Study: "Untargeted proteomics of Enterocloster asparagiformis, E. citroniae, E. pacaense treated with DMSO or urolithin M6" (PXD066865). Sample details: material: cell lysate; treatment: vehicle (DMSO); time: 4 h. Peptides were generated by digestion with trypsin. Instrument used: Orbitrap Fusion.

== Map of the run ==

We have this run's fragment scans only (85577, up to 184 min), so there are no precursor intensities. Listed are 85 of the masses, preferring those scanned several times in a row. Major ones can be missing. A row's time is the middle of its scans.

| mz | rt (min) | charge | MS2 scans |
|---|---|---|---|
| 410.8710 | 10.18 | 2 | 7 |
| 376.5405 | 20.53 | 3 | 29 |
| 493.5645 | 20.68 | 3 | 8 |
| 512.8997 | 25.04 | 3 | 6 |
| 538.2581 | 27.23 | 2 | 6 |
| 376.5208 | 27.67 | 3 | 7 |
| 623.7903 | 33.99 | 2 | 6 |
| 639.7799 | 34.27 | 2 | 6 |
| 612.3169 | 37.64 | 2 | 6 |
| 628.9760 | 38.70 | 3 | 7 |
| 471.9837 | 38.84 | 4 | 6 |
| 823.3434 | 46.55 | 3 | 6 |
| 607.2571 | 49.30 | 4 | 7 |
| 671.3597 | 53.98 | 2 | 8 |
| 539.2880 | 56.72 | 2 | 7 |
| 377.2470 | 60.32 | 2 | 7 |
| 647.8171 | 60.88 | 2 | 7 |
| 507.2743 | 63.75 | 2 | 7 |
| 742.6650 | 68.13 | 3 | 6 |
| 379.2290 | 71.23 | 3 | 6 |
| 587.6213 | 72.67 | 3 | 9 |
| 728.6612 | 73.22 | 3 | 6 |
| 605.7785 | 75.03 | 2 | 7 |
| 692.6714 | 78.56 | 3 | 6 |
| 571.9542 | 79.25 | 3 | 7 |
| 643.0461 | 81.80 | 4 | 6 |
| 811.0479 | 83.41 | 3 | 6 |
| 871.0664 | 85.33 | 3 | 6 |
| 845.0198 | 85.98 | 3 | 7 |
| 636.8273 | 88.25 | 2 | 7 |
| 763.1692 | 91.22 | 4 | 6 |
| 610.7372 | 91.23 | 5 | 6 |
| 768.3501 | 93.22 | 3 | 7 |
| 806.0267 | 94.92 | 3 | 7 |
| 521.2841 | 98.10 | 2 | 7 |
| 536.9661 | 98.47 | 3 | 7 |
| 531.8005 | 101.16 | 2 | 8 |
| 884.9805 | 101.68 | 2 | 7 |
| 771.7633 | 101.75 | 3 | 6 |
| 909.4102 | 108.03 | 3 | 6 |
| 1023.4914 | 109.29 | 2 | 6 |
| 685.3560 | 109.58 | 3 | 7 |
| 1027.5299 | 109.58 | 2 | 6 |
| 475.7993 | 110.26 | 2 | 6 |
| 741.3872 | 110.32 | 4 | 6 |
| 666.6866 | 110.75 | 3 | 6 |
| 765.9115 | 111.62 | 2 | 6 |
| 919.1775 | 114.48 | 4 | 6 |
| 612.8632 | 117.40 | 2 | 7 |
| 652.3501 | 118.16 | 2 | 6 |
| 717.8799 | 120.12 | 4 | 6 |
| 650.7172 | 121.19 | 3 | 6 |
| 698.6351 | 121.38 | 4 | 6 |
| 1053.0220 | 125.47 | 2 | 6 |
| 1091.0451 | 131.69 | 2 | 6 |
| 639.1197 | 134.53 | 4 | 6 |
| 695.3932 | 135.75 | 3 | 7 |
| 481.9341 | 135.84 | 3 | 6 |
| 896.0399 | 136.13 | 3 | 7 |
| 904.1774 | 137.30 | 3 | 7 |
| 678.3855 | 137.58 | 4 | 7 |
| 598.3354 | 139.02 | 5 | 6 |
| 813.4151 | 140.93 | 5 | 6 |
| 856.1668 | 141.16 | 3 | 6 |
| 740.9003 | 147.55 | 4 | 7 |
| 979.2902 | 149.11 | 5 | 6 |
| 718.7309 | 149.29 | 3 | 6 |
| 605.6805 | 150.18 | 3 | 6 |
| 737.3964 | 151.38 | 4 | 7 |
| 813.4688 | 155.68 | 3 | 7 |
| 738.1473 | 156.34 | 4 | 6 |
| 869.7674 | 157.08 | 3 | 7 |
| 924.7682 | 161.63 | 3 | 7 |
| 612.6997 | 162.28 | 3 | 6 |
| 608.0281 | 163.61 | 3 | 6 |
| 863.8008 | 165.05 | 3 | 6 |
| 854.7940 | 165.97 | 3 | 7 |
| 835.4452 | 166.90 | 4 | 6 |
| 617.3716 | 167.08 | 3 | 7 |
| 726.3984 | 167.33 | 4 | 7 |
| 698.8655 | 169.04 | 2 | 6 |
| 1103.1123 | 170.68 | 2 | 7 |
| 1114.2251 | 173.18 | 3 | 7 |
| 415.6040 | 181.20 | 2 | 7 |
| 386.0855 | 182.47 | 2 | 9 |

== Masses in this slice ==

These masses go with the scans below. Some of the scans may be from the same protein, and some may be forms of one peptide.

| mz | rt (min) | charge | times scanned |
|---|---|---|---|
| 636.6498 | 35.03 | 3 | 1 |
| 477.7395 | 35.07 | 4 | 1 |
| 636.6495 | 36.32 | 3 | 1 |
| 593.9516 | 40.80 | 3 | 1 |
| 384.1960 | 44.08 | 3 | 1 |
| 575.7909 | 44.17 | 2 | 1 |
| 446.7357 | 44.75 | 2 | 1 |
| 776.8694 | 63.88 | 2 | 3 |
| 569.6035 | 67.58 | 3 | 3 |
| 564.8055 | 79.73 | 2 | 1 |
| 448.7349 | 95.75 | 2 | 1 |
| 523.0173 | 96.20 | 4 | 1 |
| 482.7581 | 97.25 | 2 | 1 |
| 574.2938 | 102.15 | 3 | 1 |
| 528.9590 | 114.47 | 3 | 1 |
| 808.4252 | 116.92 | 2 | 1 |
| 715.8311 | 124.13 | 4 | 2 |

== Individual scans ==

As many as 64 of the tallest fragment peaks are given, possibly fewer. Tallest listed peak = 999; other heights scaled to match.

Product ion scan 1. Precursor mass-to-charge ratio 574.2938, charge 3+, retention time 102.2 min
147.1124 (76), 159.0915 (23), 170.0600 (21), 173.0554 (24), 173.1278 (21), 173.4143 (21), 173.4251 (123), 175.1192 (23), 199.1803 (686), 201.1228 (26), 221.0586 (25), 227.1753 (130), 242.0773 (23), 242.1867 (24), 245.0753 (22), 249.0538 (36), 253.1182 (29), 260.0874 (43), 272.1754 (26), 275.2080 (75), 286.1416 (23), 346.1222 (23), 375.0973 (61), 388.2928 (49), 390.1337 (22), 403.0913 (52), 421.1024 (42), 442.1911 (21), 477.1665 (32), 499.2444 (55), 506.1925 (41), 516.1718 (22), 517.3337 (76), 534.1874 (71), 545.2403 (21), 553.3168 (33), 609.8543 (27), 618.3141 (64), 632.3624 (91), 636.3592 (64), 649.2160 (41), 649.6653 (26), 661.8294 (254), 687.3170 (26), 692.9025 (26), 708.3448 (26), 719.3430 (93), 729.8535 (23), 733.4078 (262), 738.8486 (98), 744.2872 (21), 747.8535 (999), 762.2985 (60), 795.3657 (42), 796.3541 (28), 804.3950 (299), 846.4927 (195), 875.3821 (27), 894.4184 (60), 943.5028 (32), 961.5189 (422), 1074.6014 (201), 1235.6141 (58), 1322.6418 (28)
Annotated peaks: y1 (147.11), y2 (275.21), y3 (388.29), y4 (517.33), y5 (632.36), y6 (733.41), y7 (846.49), y8 (961.52), y9 (1074.60), y10 (1235.61), y10++ (618.31), y11 (1322.64), y11++ (661.83), y12++ (719.34), y13++ (747.85), y14++ (804.40), b2 (227.18), b8 (875.38), y8-H2O (943.50), y13-H2O++ (738.85), a2 (199.18), internal GD (173.06), internal SC[+58.0055]-CO (221.06), internal GDS-H2O (242.08), internal LK (242.19), internal DE (245.08), internal SC[+58.0055] (249.05), internal GDS (260.09), internal IGD (286.14), internal TDE (346.12), internal C[+58.0055]LD (390.13), internal GDSC[+58.0055] (421.10), internal DSC[+58.0055]L (477.17)
Ranking:
1. IIGDSC[+58.0055]LDLTDELKK 90%

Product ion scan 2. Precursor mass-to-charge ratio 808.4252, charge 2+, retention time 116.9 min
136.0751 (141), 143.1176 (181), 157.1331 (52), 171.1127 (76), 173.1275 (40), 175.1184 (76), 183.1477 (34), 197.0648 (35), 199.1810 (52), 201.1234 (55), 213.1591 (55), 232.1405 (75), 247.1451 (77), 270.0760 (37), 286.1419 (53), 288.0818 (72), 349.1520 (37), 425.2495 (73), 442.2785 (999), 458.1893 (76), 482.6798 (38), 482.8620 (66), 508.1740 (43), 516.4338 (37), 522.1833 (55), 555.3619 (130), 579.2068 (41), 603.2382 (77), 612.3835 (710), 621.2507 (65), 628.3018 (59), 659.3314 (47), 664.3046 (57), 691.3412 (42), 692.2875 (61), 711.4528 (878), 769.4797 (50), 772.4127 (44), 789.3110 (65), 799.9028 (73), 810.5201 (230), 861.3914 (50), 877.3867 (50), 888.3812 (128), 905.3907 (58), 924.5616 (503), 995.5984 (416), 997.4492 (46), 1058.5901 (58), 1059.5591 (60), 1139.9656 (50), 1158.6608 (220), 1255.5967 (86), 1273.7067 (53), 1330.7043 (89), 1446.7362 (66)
Annotated peaks: y1 (175.12), y2 (232.14), y4 (442.28), y5 (555.36), y6 (612.38), y7 (711.45), y8 (810.52), y9 (924.56), y10 (995.60), y11 (1158.66), y13 (1330.70), b2 (171.11), b3 (286.14), b5 (458.19), b6 (621.25), b7 (692.29), b9 (905.39), y4-NH3 (425.25), b6-H2O (603.24), b8-NH3 (789.31), b9-NH3 (888.38), a2 (143.12), internal DGD (288.08), internal YAN (349.15), Imm-Y (136.08)
Ranking:
1. GIDGDYANVVGLPLGR 99%

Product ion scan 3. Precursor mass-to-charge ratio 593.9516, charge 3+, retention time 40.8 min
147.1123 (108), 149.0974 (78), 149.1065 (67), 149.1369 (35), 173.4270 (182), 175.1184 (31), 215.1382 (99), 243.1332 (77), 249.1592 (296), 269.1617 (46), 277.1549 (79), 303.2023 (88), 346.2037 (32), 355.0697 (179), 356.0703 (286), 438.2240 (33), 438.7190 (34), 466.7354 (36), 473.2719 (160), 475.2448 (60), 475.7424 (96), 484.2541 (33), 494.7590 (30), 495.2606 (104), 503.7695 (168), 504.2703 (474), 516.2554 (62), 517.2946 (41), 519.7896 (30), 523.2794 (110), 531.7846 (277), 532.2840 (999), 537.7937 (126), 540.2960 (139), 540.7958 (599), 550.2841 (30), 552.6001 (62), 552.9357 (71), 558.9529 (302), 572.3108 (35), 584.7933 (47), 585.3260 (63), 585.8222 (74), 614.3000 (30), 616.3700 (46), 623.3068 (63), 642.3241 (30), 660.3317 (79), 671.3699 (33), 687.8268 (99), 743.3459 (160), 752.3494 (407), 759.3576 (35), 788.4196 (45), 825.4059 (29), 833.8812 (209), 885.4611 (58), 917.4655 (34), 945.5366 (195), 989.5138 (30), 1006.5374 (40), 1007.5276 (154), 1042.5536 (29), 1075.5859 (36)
Annotated peaks: y1 (147.11), y3 (346.20), y6 (660.33), y7 (788.42), y8 (917.47), y9++ (494.76), y11++ (623.31), y12++ (687.83), y13++ (752.35), y14++ (833.88), b2 (277.15), y6-H2O (642.32), y11-H2O++ (614.30), y13-H2O++ (743.35), a2 (249.16)
Ranking:
1. LYEEEQAEKGEQAQK 99%

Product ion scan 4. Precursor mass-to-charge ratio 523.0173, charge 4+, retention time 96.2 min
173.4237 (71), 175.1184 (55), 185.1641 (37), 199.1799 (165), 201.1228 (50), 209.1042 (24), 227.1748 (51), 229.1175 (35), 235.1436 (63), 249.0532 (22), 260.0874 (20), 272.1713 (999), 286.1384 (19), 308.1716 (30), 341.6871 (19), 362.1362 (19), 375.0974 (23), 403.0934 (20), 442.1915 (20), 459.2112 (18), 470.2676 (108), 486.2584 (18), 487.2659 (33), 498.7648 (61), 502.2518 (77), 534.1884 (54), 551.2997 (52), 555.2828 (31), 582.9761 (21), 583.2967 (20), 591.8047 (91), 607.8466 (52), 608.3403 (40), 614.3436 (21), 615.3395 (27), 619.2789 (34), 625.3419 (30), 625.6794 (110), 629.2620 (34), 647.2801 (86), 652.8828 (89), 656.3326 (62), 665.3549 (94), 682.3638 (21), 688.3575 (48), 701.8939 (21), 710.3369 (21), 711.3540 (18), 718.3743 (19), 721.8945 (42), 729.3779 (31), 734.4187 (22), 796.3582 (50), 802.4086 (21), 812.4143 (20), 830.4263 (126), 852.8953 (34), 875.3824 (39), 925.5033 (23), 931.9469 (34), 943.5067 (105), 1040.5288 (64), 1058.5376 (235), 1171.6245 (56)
Relative to scan 1, the neutral mass is about 368.18 Da heavier. Shared peaks include that scan's b2 and b8. Moved by the same mass, divided by the ion's charge: that scan's y10++ to 802.41 (y13++ here), y13++ to 931.95 (y16++ here).
Annotated peaks: y1 (175.12), y2 (272.17), y9++ (551.30), y10++ (607.85), y11++ (665.35), y12++ (721.89), y13++ (802.41), y16++ (931.95), b2 (227.17), b5 (486.26), b6 (647.28), b8 (875.38), b6-H2O (629.26), a2 (199.18), a6 (619.28), internal LD-CO (201.12), internal LD (229.12), internal SC[+58.0055] (249.05), internal GDS (260.09), internal IGD (286.14), internal SC[+58.0055]L (362.14), internal LTDE (459.21)
Ranking:
1. IIGDSC[+58.0055]LDLTDELKKDPR 90%

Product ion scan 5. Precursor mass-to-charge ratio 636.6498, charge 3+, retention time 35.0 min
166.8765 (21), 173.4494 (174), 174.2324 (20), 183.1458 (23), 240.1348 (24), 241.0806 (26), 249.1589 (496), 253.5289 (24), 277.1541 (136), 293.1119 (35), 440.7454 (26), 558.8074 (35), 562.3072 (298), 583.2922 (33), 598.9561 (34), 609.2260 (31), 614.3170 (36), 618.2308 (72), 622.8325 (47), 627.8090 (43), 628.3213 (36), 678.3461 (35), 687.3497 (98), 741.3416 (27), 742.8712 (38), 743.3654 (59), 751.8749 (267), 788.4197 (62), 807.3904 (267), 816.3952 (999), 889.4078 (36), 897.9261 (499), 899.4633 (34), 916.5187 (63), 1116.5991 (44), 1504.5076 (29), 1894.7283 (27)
Relative to scan 3, the neutral mass is about 128.09 Da heavier. Shared peaks include that scan's b2. Moved by the same mass, divided by the ion's charge: scan 3's y6 to 788.42 (y7 here), y7 to 916.52 (y8 here), y9++ to 558.81 (y10++ here), y11++ to 687.35 (y12++ here), y12++ to 751.87 (y13++ here).
Annotated peaks: y7 (788.42), y8 (916.52), y10 (1116.60), y10++ (558.81), y11++ (622.83), y12++ (687.35), y13++ (751.87), y14++ (816.40), y15++ (897.93), y15+++ (598.96), b2 (277.15), y11-NH3++ (614.32), y12-H2O++ (678.35), y13-H2O++ (742.87), y13-NH3++ (743.37), y14-H2O++ (807.39), y15-NH3++ (889.41), a2 (249.16), internal YE (293.11)
Ranking:
1. LYEEEQAEKGEQAQKK 99%

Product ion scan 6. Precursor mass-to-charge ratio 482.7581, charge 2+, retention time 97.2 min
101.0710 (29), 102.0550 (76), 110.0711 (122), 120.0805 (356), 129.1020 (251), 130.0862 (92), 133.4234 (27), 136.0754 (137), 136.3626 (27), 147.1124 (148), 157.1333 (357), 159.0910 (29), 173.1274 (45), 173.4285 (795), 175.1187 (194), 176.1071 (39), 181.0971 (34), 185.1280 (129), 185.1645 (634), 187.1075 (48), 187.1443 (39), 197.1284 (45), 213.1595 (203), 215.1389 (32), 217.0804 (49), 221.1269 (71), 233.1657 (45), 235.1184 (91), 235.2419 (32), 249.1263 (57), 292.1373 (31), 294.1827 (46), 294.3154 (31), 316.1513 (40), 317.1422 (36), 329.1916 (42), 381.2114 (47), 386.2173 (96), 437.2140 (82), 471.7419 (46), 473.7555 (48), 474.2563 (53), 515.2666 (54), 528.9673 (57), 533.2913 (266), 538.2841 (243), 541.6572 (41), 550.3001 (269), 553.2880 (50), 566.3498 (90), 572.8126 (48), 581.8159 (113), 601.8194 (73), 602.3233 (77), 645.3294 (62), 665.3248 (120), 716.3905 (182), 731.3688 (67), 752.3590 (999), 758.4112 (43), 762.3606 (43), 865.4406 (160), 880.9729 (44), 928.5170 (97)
Annotated peaks: y1 (175.12), y3 (437.21), y4 (550.30), y5 (665.32), y6 (752.36), y7 (865.44), b2 (213.16), a2 (185.16), precursor-H2O++ (473.76), internal LSD (316.15), Imm-F (120.08), precursor-H2O++ isotope (474.26)
Ranking:
1. VLSDLFDR 95%

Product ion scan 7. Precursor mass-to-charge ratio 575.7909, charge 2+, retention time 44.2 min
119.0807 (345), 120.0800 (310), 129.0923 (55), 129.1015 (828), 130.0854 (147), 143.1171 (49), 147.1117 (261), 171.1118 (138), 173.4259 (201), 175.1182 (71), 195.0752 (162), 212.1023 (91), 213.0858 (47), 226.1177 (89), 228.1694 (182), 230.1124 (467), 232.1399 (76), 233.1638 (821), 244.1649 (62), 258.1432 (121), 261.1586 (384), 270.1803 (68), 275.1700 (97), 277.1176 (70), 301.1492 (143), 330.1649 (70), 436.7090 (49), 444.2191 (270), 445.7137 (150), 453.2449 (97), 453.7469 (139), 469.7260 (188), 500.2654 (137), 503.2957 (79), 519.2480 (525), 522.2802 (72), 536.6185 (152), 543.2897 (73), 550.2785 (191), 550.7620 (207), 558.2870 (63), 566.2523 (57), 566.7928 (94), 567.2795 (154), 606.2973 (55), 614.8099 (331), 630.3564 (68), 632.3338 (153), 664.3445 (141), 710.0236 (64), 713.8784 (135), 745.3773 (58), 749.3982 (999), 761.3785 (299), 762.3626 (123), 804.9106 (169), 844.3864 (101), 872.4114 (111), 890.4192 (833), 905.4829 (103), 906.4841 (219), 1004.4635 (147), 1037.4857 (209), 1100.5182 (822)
Annotated peaks: y1 (147.11), y4 (503.30), y5 (632.33), y6 (761.38), y7 (890.42), y7++ (445.71), y8 (1037.49), b2 (261.16), b4 (519.25), b8 (1004.46), y1-H2O (129.10), y1-NH3 (130.09), y2-H2O (258.14), y3-NH3 (330.16), y7-H2O (872.41), y7-H2O++ (436.71), a2 (233.16), precursor-NH3++ (567.28), Imm-F (120.08)
Ranking:
1. LFEEERAEK 99%
Likely also present: TQAVVKPEEDNQIQK (3+, m/z 576.30): b2 (230.11), y2 (275.17), b3 (301.15), y5 (630.36), y6 (745.38), y9 (1100.52)

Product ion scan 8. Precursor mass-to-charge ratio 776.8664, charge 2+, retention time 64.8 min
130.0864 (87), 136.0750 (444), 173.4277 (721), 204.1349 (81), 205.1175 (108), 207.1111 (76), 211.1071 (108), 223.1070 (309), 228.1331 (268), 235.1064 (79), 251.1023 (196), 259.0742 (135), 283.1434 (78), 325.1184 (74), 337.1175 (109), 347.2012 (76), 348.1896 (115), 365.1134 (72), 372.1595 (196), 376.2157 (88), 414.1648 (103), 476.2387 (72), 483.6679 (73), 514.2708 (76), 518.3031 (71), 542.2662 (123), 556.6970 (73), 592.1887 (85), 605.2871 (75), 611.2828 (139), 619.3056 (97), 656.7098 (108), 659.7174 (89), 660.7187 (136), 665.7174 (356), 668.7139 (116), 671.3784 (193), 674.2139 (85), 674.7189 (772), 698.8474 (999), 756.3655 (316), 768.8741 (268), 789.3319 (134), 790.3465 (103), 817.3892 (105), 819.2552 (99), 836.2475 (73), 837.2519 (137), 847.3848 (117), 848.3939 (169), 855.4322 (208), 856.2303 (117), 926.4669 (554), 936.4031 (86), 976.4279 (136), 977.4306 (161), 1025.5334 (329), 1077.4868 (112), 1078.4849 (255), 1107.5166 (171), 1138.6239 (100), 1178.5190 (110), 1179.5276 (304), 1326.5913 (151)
Annotated peaks: y3 (347.20), y4 (476.24), y5 (605.29), y7 (847.38), y8 (976.43), y10 (1178.52), b2 (228.13), b9 (1077.49), b2-NH3 (211.11), y8 isotope (977.43)
Ranking:
1. LNFTTENQEETAR 90%

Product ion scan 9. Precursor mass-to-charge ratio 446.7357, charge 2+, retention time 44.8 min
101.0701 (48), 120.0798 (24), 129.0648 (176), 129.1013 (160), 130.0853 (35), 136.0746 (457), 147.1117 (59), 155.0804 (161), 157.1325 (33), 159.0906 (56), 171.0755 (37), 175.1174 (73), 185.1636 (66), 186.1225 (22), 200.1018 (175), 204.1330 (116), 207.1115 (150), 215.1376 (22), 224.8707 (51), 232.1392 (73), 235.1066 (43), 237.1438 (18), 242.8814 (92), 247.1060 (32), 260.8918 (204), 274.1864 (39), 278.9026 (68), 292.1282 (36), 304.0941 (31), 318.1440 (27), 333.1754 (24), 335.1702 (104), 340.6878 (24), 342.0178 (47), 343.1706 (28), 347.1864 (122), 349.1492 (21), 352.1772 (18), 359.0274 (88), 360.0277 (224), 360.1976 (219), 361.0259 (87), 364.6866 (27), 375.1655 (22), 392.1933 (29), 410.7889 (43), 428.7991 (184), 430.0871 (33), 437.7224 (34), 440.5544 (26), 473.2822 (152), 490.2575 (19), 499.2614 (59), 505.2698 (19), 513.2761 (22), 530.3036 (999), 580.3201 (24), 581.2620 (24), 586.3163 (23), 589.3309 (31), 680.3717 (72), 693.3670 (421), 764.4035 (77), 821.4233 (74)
Annotated peaks: y1 (175.12), y2 (232.14), y3 (360.20), y4 (473.28), y4++ (237.14), y5 (530.30), y6 (693.37), y6++ (347.19), y7 (764.40), y8 (821.42), b2 (129.06), b3 (200.10), y3-NH3 (343.17), y5-NH3 (513.28), a2 (101.07), precursor-H2O++ (437.72), internal AY-CO (207.11), internal AY (235.11), internal GAY (292.13), internal GAYG (349.15), Imm-Y (136.07)
Ranking:
1. AGAYGIQGR 99%

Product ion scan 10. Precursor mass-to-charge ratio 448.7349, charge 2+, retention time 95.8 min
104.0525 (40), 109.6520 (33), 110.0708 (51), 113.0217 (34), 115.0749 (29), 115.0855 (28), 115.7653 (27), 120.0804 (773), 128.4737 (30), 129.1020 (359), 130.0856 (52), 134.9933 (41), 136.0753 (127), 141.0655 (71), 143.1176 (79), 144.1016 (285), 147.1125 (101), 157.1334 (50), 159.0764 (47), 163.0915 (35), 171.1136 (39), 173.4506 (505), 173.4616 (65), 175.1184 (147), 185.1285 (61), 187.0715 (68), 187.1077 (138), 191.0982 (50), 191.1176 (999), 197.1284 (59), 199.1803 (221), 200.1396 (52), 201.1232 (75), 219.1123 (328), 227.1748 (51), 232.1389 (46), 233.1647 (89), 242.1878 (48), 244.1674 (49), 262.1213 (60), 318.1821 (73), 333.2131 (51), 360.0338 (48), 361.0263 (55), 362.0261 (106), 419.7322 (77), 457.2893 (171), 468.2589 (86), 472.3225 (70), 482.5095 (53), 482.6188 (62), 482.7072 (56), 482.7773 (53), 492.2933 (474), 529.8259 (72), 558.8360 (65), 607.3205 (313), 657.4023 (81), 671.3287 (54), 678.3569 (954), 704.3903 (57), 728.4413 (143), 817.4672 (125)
Annotated peaks: y1 (175.12), y4 (492.29), y5 (607.32), y6 (678.36), b2 (219.11), a2 (191.12), internal AD-CO (159.08), internal AD (187.07), internal GFL (318.18), Imm-F (120.08)
Ranking:
1. AFADGFLR 65%

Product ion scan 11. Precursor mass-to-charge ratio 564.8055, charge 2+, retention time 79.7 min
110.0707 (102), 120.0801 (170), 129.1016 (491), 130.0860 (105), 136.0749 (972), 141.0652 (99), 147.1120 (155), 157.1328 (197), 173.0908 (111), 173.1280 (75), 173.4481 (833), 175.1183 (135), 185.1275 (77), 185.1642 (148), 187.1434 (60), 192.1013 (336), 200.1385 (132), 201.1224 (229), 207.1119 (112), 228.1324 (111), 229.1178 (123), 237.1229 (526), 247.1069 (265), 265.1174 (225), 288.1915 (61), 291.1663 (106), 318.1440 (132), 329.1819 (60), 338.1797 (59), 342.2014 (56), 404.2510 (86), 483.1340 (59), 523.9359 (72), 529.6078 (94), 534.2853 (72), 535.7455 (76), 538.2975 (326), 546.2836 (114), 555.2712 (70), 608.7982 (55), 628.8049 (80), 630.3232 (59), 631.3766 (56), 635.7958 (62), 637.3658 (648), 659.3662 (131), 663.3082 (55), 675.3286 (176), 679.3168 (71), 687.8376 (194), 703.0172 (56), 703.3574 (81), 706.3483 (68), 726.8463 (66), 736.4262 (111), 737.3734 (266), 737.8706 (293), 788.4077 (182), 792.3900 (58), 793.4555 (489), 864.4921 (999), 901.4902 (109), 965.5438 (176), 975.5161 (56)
Annotated peaks: y1 (175.12), y2 (338.18), y4 (538.30), y5 (637.37), y6 (736.43), y7 (793.46), y8 (864.49), y9 (965.54), b2 (265.12), b2-H2O (247.11), b3-H2O (318.14), a2 (237.12), internal TA (173.09), internal SI-CO (173.13), internal SI (201.12), internal AGV (228.13), internal TAGV (329.18), Imm-Y (136.07)
Ranking:
1. YTAGVVSIYR 99%

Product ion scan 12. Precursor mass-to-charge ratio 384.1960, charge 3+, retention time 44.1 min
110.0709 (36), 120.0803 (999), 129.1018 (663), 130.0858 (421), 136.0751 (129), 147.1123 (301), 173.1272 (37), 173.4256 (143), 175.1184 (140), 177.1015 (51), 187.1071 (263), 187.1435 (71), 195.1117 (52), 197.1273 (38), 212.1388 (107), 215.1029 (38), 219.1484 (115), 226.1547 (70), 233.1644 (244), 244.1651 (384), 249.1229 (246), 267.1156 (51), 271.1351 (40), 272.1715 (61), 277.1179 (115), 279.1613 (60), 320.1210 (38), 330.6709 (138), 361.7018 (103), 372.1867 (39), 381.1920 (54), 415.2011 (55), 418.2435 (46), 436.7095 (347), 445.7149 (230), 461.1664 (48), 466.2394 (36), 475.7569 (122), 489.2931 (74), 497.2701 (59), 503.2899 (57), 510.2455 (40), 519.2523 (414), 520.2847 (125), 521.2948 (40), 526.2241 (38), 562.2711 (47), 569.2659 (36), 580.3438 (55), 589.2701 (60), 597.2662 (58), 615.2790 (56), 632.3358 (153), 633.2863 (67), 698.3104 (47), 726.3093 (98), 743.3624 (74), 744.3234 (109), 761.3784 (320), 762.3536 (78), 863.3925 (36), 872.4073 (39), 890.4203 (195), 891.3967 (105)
Same neutral mass as scan 7, at another charge and at about the same time. The peaks in common include scan 7's b4, y1, y4, y5, y6, y7 and y7++.
Annotated peaks: y1 (147.11), y4 (503.29), y5 (632.34), y6 (761.38), y6++ (381.19), y7 (890.42), y7++ (445.71), b4 (519.25), y1-H2O (129.10), y1-NH3 (130.09), y6-H2O (743.36), y7-H2O (872.41), y7-H2O++ (436.71), y8-H2O++ (510.25), b3-H2O (372.19), a2 (233.16), internal FE-CO (249.12), internal FE (277.12), Imm-F (120.08)
Ranking:
1. LFEEERAEK 99%

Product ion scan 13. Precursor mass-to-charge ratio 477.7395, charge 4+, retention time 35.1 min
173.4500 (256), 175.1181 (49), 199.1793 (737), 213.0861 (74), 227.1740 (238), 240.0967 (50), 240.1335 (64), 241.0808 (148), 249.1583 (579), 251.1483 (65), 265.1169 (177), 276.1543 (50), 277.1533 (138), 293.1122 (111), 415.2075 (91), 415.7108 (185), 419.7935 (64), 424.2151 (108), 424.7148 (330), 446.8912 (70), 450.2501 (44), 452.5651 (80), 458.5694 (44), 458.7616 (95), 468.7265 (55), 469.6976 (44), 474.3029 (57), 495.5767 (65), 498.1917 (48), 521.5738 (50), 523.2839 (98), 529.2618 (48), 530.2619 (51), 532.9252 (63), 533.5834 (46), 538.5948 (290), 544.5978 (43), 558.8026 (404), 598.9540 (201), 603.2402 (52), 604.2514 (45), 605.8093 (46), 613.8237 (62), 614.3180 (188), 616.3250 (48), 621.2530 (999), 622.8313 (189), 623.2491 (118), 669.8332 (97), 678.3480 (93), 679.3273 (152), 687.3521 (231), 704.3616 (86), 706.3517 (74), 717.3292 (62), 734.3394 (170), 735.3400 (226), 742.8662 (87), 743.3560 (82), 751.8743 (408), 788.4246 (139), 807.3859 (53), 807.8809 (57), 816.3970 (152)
The same neutral mass as scan 5, in a different charge state and at about the same time. Recurring here: that scan's b2, y7, y10++, y11++, y12++, y13++, y14++ and y15+++.
Annotated peaks: y4 (474.30), y7 (788.42), y8++ (458.76), y9++ (523.28), y10++ (558.80), y11++ (622.83), y12++ (687.35), y12+++ (458.57), y13++ (751.87), y14++ (816.40), y14+++ (544.60), y15+++ (598.95), b2 (277.15), y8-NH3++ (450.25), y11-H2O++ (613.82), y11-NH3++ (614.32), y12-H2O++ (678.35), y13-H2O++ (742.87), y13-NH3++ (743.36), y14-H2O++ (807.39), y14-NH3++ (807.88), a2 (249.16)
Ranking:
1. LYEEEQAEKGEQAQKK 99%

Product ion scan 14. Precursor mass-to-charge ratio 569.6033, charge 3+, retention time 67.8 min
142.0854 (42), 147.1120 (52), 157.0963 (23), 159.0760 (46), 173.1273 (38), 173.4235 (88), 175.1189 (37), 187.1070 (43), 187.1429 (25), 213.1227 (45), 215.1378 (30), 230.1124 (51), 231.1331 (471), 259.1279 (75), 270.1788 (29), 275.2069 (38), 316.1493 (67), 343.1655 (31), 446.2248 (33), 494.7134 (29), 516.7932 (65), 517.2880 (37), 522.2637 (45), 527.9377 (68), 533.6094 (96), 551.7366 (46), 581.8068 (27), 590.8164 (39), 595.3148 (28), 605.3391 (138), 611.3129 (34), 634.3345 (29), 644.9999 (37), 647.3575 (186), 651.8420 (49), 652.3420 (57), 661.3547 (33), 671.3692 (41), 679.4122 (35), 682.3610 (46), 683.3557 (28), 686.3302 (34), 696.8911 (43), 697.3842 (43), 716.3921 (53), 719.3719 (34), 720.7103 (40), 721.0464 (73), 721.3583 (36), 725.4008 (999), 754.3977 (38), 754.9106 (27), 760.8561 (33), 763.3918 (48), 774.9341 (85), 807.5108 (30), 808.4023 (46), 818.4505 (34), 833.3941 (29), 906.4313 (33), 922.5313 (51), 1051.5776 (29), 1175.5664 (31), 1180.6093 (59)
Annotated peaks: none
Ranking: unidentified

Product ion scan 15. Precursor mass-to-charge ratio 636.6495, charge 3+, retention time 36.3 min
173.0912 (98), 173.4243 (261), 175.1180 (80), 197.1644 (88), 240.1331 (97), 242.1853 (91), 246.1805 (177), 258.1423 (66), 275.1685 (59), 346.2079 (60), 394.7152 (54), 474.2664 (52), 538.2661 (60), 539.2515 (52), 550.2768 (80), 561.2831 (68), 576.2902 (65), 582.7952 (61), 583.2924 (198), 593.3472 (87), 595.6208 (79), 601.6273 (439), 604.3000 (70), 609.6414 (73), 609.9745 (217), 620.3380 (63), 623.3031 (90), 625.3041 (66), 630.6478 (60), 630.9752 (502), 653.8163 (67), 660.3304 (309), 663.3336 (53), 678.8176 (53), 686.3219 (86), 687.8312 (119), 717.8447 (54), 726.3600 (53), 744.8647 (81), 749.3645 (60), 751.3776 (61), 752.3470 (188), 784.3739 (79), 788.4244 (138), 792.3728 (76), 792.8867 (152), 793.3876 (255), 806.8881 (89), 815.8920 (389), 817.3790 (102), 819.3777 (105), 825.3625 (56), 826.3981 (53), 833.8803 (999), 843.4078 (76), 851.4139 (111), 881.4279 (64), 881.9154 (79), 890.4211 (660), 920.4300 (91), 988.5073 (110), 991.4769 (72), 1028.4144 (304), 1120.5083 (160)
Against scan 3, the neutral mass is about 128.09 Da heavier. The peaks in common include scan 3's y3, y6, y7, y11++, y12++, y13++ and y14++.
Annotated peaks: y2 (275.17), y3 (346.21), y4 (474.27), y6 (660.33), y7 (788.42), y7++ (394.72), y9 (988.51), y11++ (623.30), y12++ (687.83), y13++ (752.35), y14++ (833.88), y15++ (890.42), b2 (242.19), b5 (663.33), b6 (792.37), b7 (920.43), b8 (991.48), b9 (1120.51), b12++ (717.84), b14++ (817.38), b15++ (881.43), y2-NH3 (258.14), y10-NH3++ (550.28), y12-H2O++ (678.82), y14-NH3++ (825.36), y15-NH3++ (881.92), precursor-H2O+++ (630.65), precursor-NH3+++ (630.98)
Ranking:
1. KLYEEEQAEKGEQAQK 99%

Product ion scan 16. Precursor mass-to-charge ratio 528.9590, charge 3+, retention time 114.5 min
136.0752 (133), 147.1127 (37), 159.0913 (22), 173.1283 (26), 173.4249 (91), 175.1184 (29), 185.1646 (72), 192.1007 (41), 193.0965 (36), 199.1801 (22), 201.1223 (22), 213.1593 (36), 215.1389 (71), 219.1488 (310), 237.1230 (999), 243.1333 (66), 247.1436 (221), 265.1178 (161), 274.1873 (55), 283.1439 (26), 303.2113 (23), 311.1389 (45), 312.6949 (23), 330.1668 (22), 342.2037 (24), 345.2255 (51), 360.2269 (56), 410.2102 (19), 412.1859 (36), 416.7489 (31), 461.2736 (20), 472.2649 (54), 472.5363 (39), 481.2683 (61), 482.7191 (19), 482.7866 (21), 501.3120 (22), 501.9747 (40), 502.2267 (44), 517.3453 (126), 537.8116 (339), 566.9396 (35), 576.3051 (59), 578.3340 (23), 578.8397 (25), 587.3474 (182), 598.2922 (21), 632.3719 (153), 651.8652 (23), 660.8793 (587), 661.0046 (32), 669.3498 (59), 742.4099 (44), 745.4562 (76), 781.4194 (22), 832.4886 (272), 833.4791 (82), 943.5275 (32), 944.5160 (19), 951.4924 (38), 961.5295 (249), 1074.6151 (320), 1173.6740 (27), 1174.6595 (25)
Annotated peaks: y1 (147.11), y2 (303.21), y4 (517.35), y5 (632.37), y6 (745.46), y7 (832.49), y7++ (416.75), y8 (961.53), y8++ (481.27), y9 (1074.62), y9++ (537.81), y10 (1173.67), y10++ (587.35), y11++ (660.88), y12++ (742.41), b2 (265.12), b3 (412.19), y8-H2O (943.53), y8-H2O++ (472.26), y10-H2O++ (578.33), a2 (237.12), internal SL-CO (173.13), internal VL-CO (185.16), internal SL (201.12), internal VL (213.16), internal TL (215.14), internal FV-CO (219.15), internal LE (243.13), internal FV (247.14), internal YF-CO (283.14), internal YF (311.14), internal LES (330.17), internal VLE (342.20), internal FVL (360.23), internal YFV (410.21), Imm-Y (136.08), y10-H2O++ isotope (578.84)
Ranking:
1. TYFVLESLDTLRK 99%

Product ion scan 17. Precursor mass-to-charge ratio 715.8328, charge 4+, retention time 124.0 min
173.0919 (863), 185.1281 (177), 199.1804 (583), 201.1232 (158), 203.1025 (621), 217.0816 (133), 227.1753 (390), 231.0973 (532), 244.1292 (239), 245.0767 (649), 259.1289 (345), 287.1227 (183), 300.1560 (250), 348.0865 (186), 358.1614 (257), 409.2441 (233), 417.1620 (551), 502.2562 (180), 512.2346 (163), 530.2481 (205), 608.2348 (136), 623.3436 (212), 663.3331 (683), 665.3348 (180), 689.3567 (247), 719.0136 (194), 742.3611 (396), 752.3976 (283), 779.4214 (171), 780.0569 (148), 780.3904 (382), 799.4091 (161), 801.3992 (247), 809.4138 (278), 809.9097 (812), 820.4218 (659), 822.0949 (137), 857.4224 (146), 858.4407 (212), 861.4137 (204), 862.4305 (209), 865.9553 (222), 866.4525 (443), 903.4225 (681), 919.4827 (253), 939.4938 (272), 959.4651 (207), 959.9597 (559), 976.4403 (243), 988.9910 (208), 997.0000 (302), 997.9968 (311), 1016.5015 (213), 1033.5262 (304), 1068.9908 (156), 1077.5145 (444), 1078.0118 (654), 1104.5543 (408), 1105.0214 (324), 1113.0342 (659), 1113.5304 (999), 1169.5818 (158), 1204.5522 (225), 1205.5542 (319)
Annotated peaks: none
Ranking: unassigned

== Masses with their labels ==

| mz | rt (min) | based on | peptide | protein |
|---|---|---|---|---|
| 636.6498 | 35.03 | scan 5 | LYEEEQAEKGEQAQKK | DegV family protein (A0ABV1DH40) |
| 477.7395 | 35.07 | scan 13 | LYEEEQAEKGEQAQKK | DegV family protein (A0ABV1DH40) |
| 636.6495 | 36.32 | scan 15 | KLYEEEQAEKGEQAQK | DegV family protein (A0ABV1DH40) |
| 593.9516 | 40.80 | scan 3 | LYEEEQAEKGEQAQK | DegV family protein (A0ABV1DH40) |
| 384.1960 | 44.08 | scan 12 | LFEEERAEK | a variant or close relative of DegV family protein (A0ABV1DH40) |
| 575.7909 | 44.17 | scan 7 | LFEEERAEK | a variant or close relative of DegV family protein (A0ABV1DH40) |
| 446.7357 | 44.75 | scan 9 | AGAYGIQGR | maf |
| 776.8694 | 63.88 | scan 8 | LNFTTENQEETAR | Peptidase, U32 family (C0D7P3) |
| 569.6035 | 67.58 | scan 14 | unlabelled | - |
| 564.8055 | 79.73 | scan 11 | YTAGVVSIYR | Peptidase, U32 family (C0D7P3) |
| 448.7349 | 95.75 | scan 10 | AFADGFLR (uncertain) | Peptidase, U32 family (C0D7P3), if the peptide is right |
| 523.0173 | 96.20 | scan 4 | IIGDSC[+58.0055]LDLTDELKKDPR | a variant or close relative of DegV family protein (A0ABV1DH40) |
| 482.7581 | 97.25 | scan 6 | VLSDLFDR | Peptidase, U32 family (C0D7P3) |
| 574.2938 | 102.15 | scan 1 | IIGDSC[+58.0055]LDLTDELKK | DegV family protein (A0ABV1DH40) |
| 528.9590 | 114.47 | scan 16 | TYFVLESLDTLRK | DegV family protein (A0ABV1DH40) |
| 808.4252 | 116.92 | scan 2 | GIDGDYANVVGLPLGR | maf |
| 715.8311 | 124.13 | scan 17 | unlabelled | - |

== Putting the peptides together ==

- Scans 1, 3, 4, 5, 7, 12, 13, 15 and 16: 7 peptides of DegV family protein (WMQ36_29370, A0ABV1DH40, Enterocloster hominis) or of its close relatives.
- Scans 2 and 9: 2 peptides of dTTP/UTP pyrophosphatase (maf, A0A3E2VIL0, Enterocloster citroniae). These scans cover residues 159-167 and 174-189 of its 204 residues.
- Scans 6, 8 and 11: 3 peptides of Peptidase, U32 family (CLOSTASPAR_05290, C0D7P3, [Clostridium] asparagiforme). These scans cover residues 258-267, 290-297 and 701-713 of its 745 residues. Scan 10 may belong here too.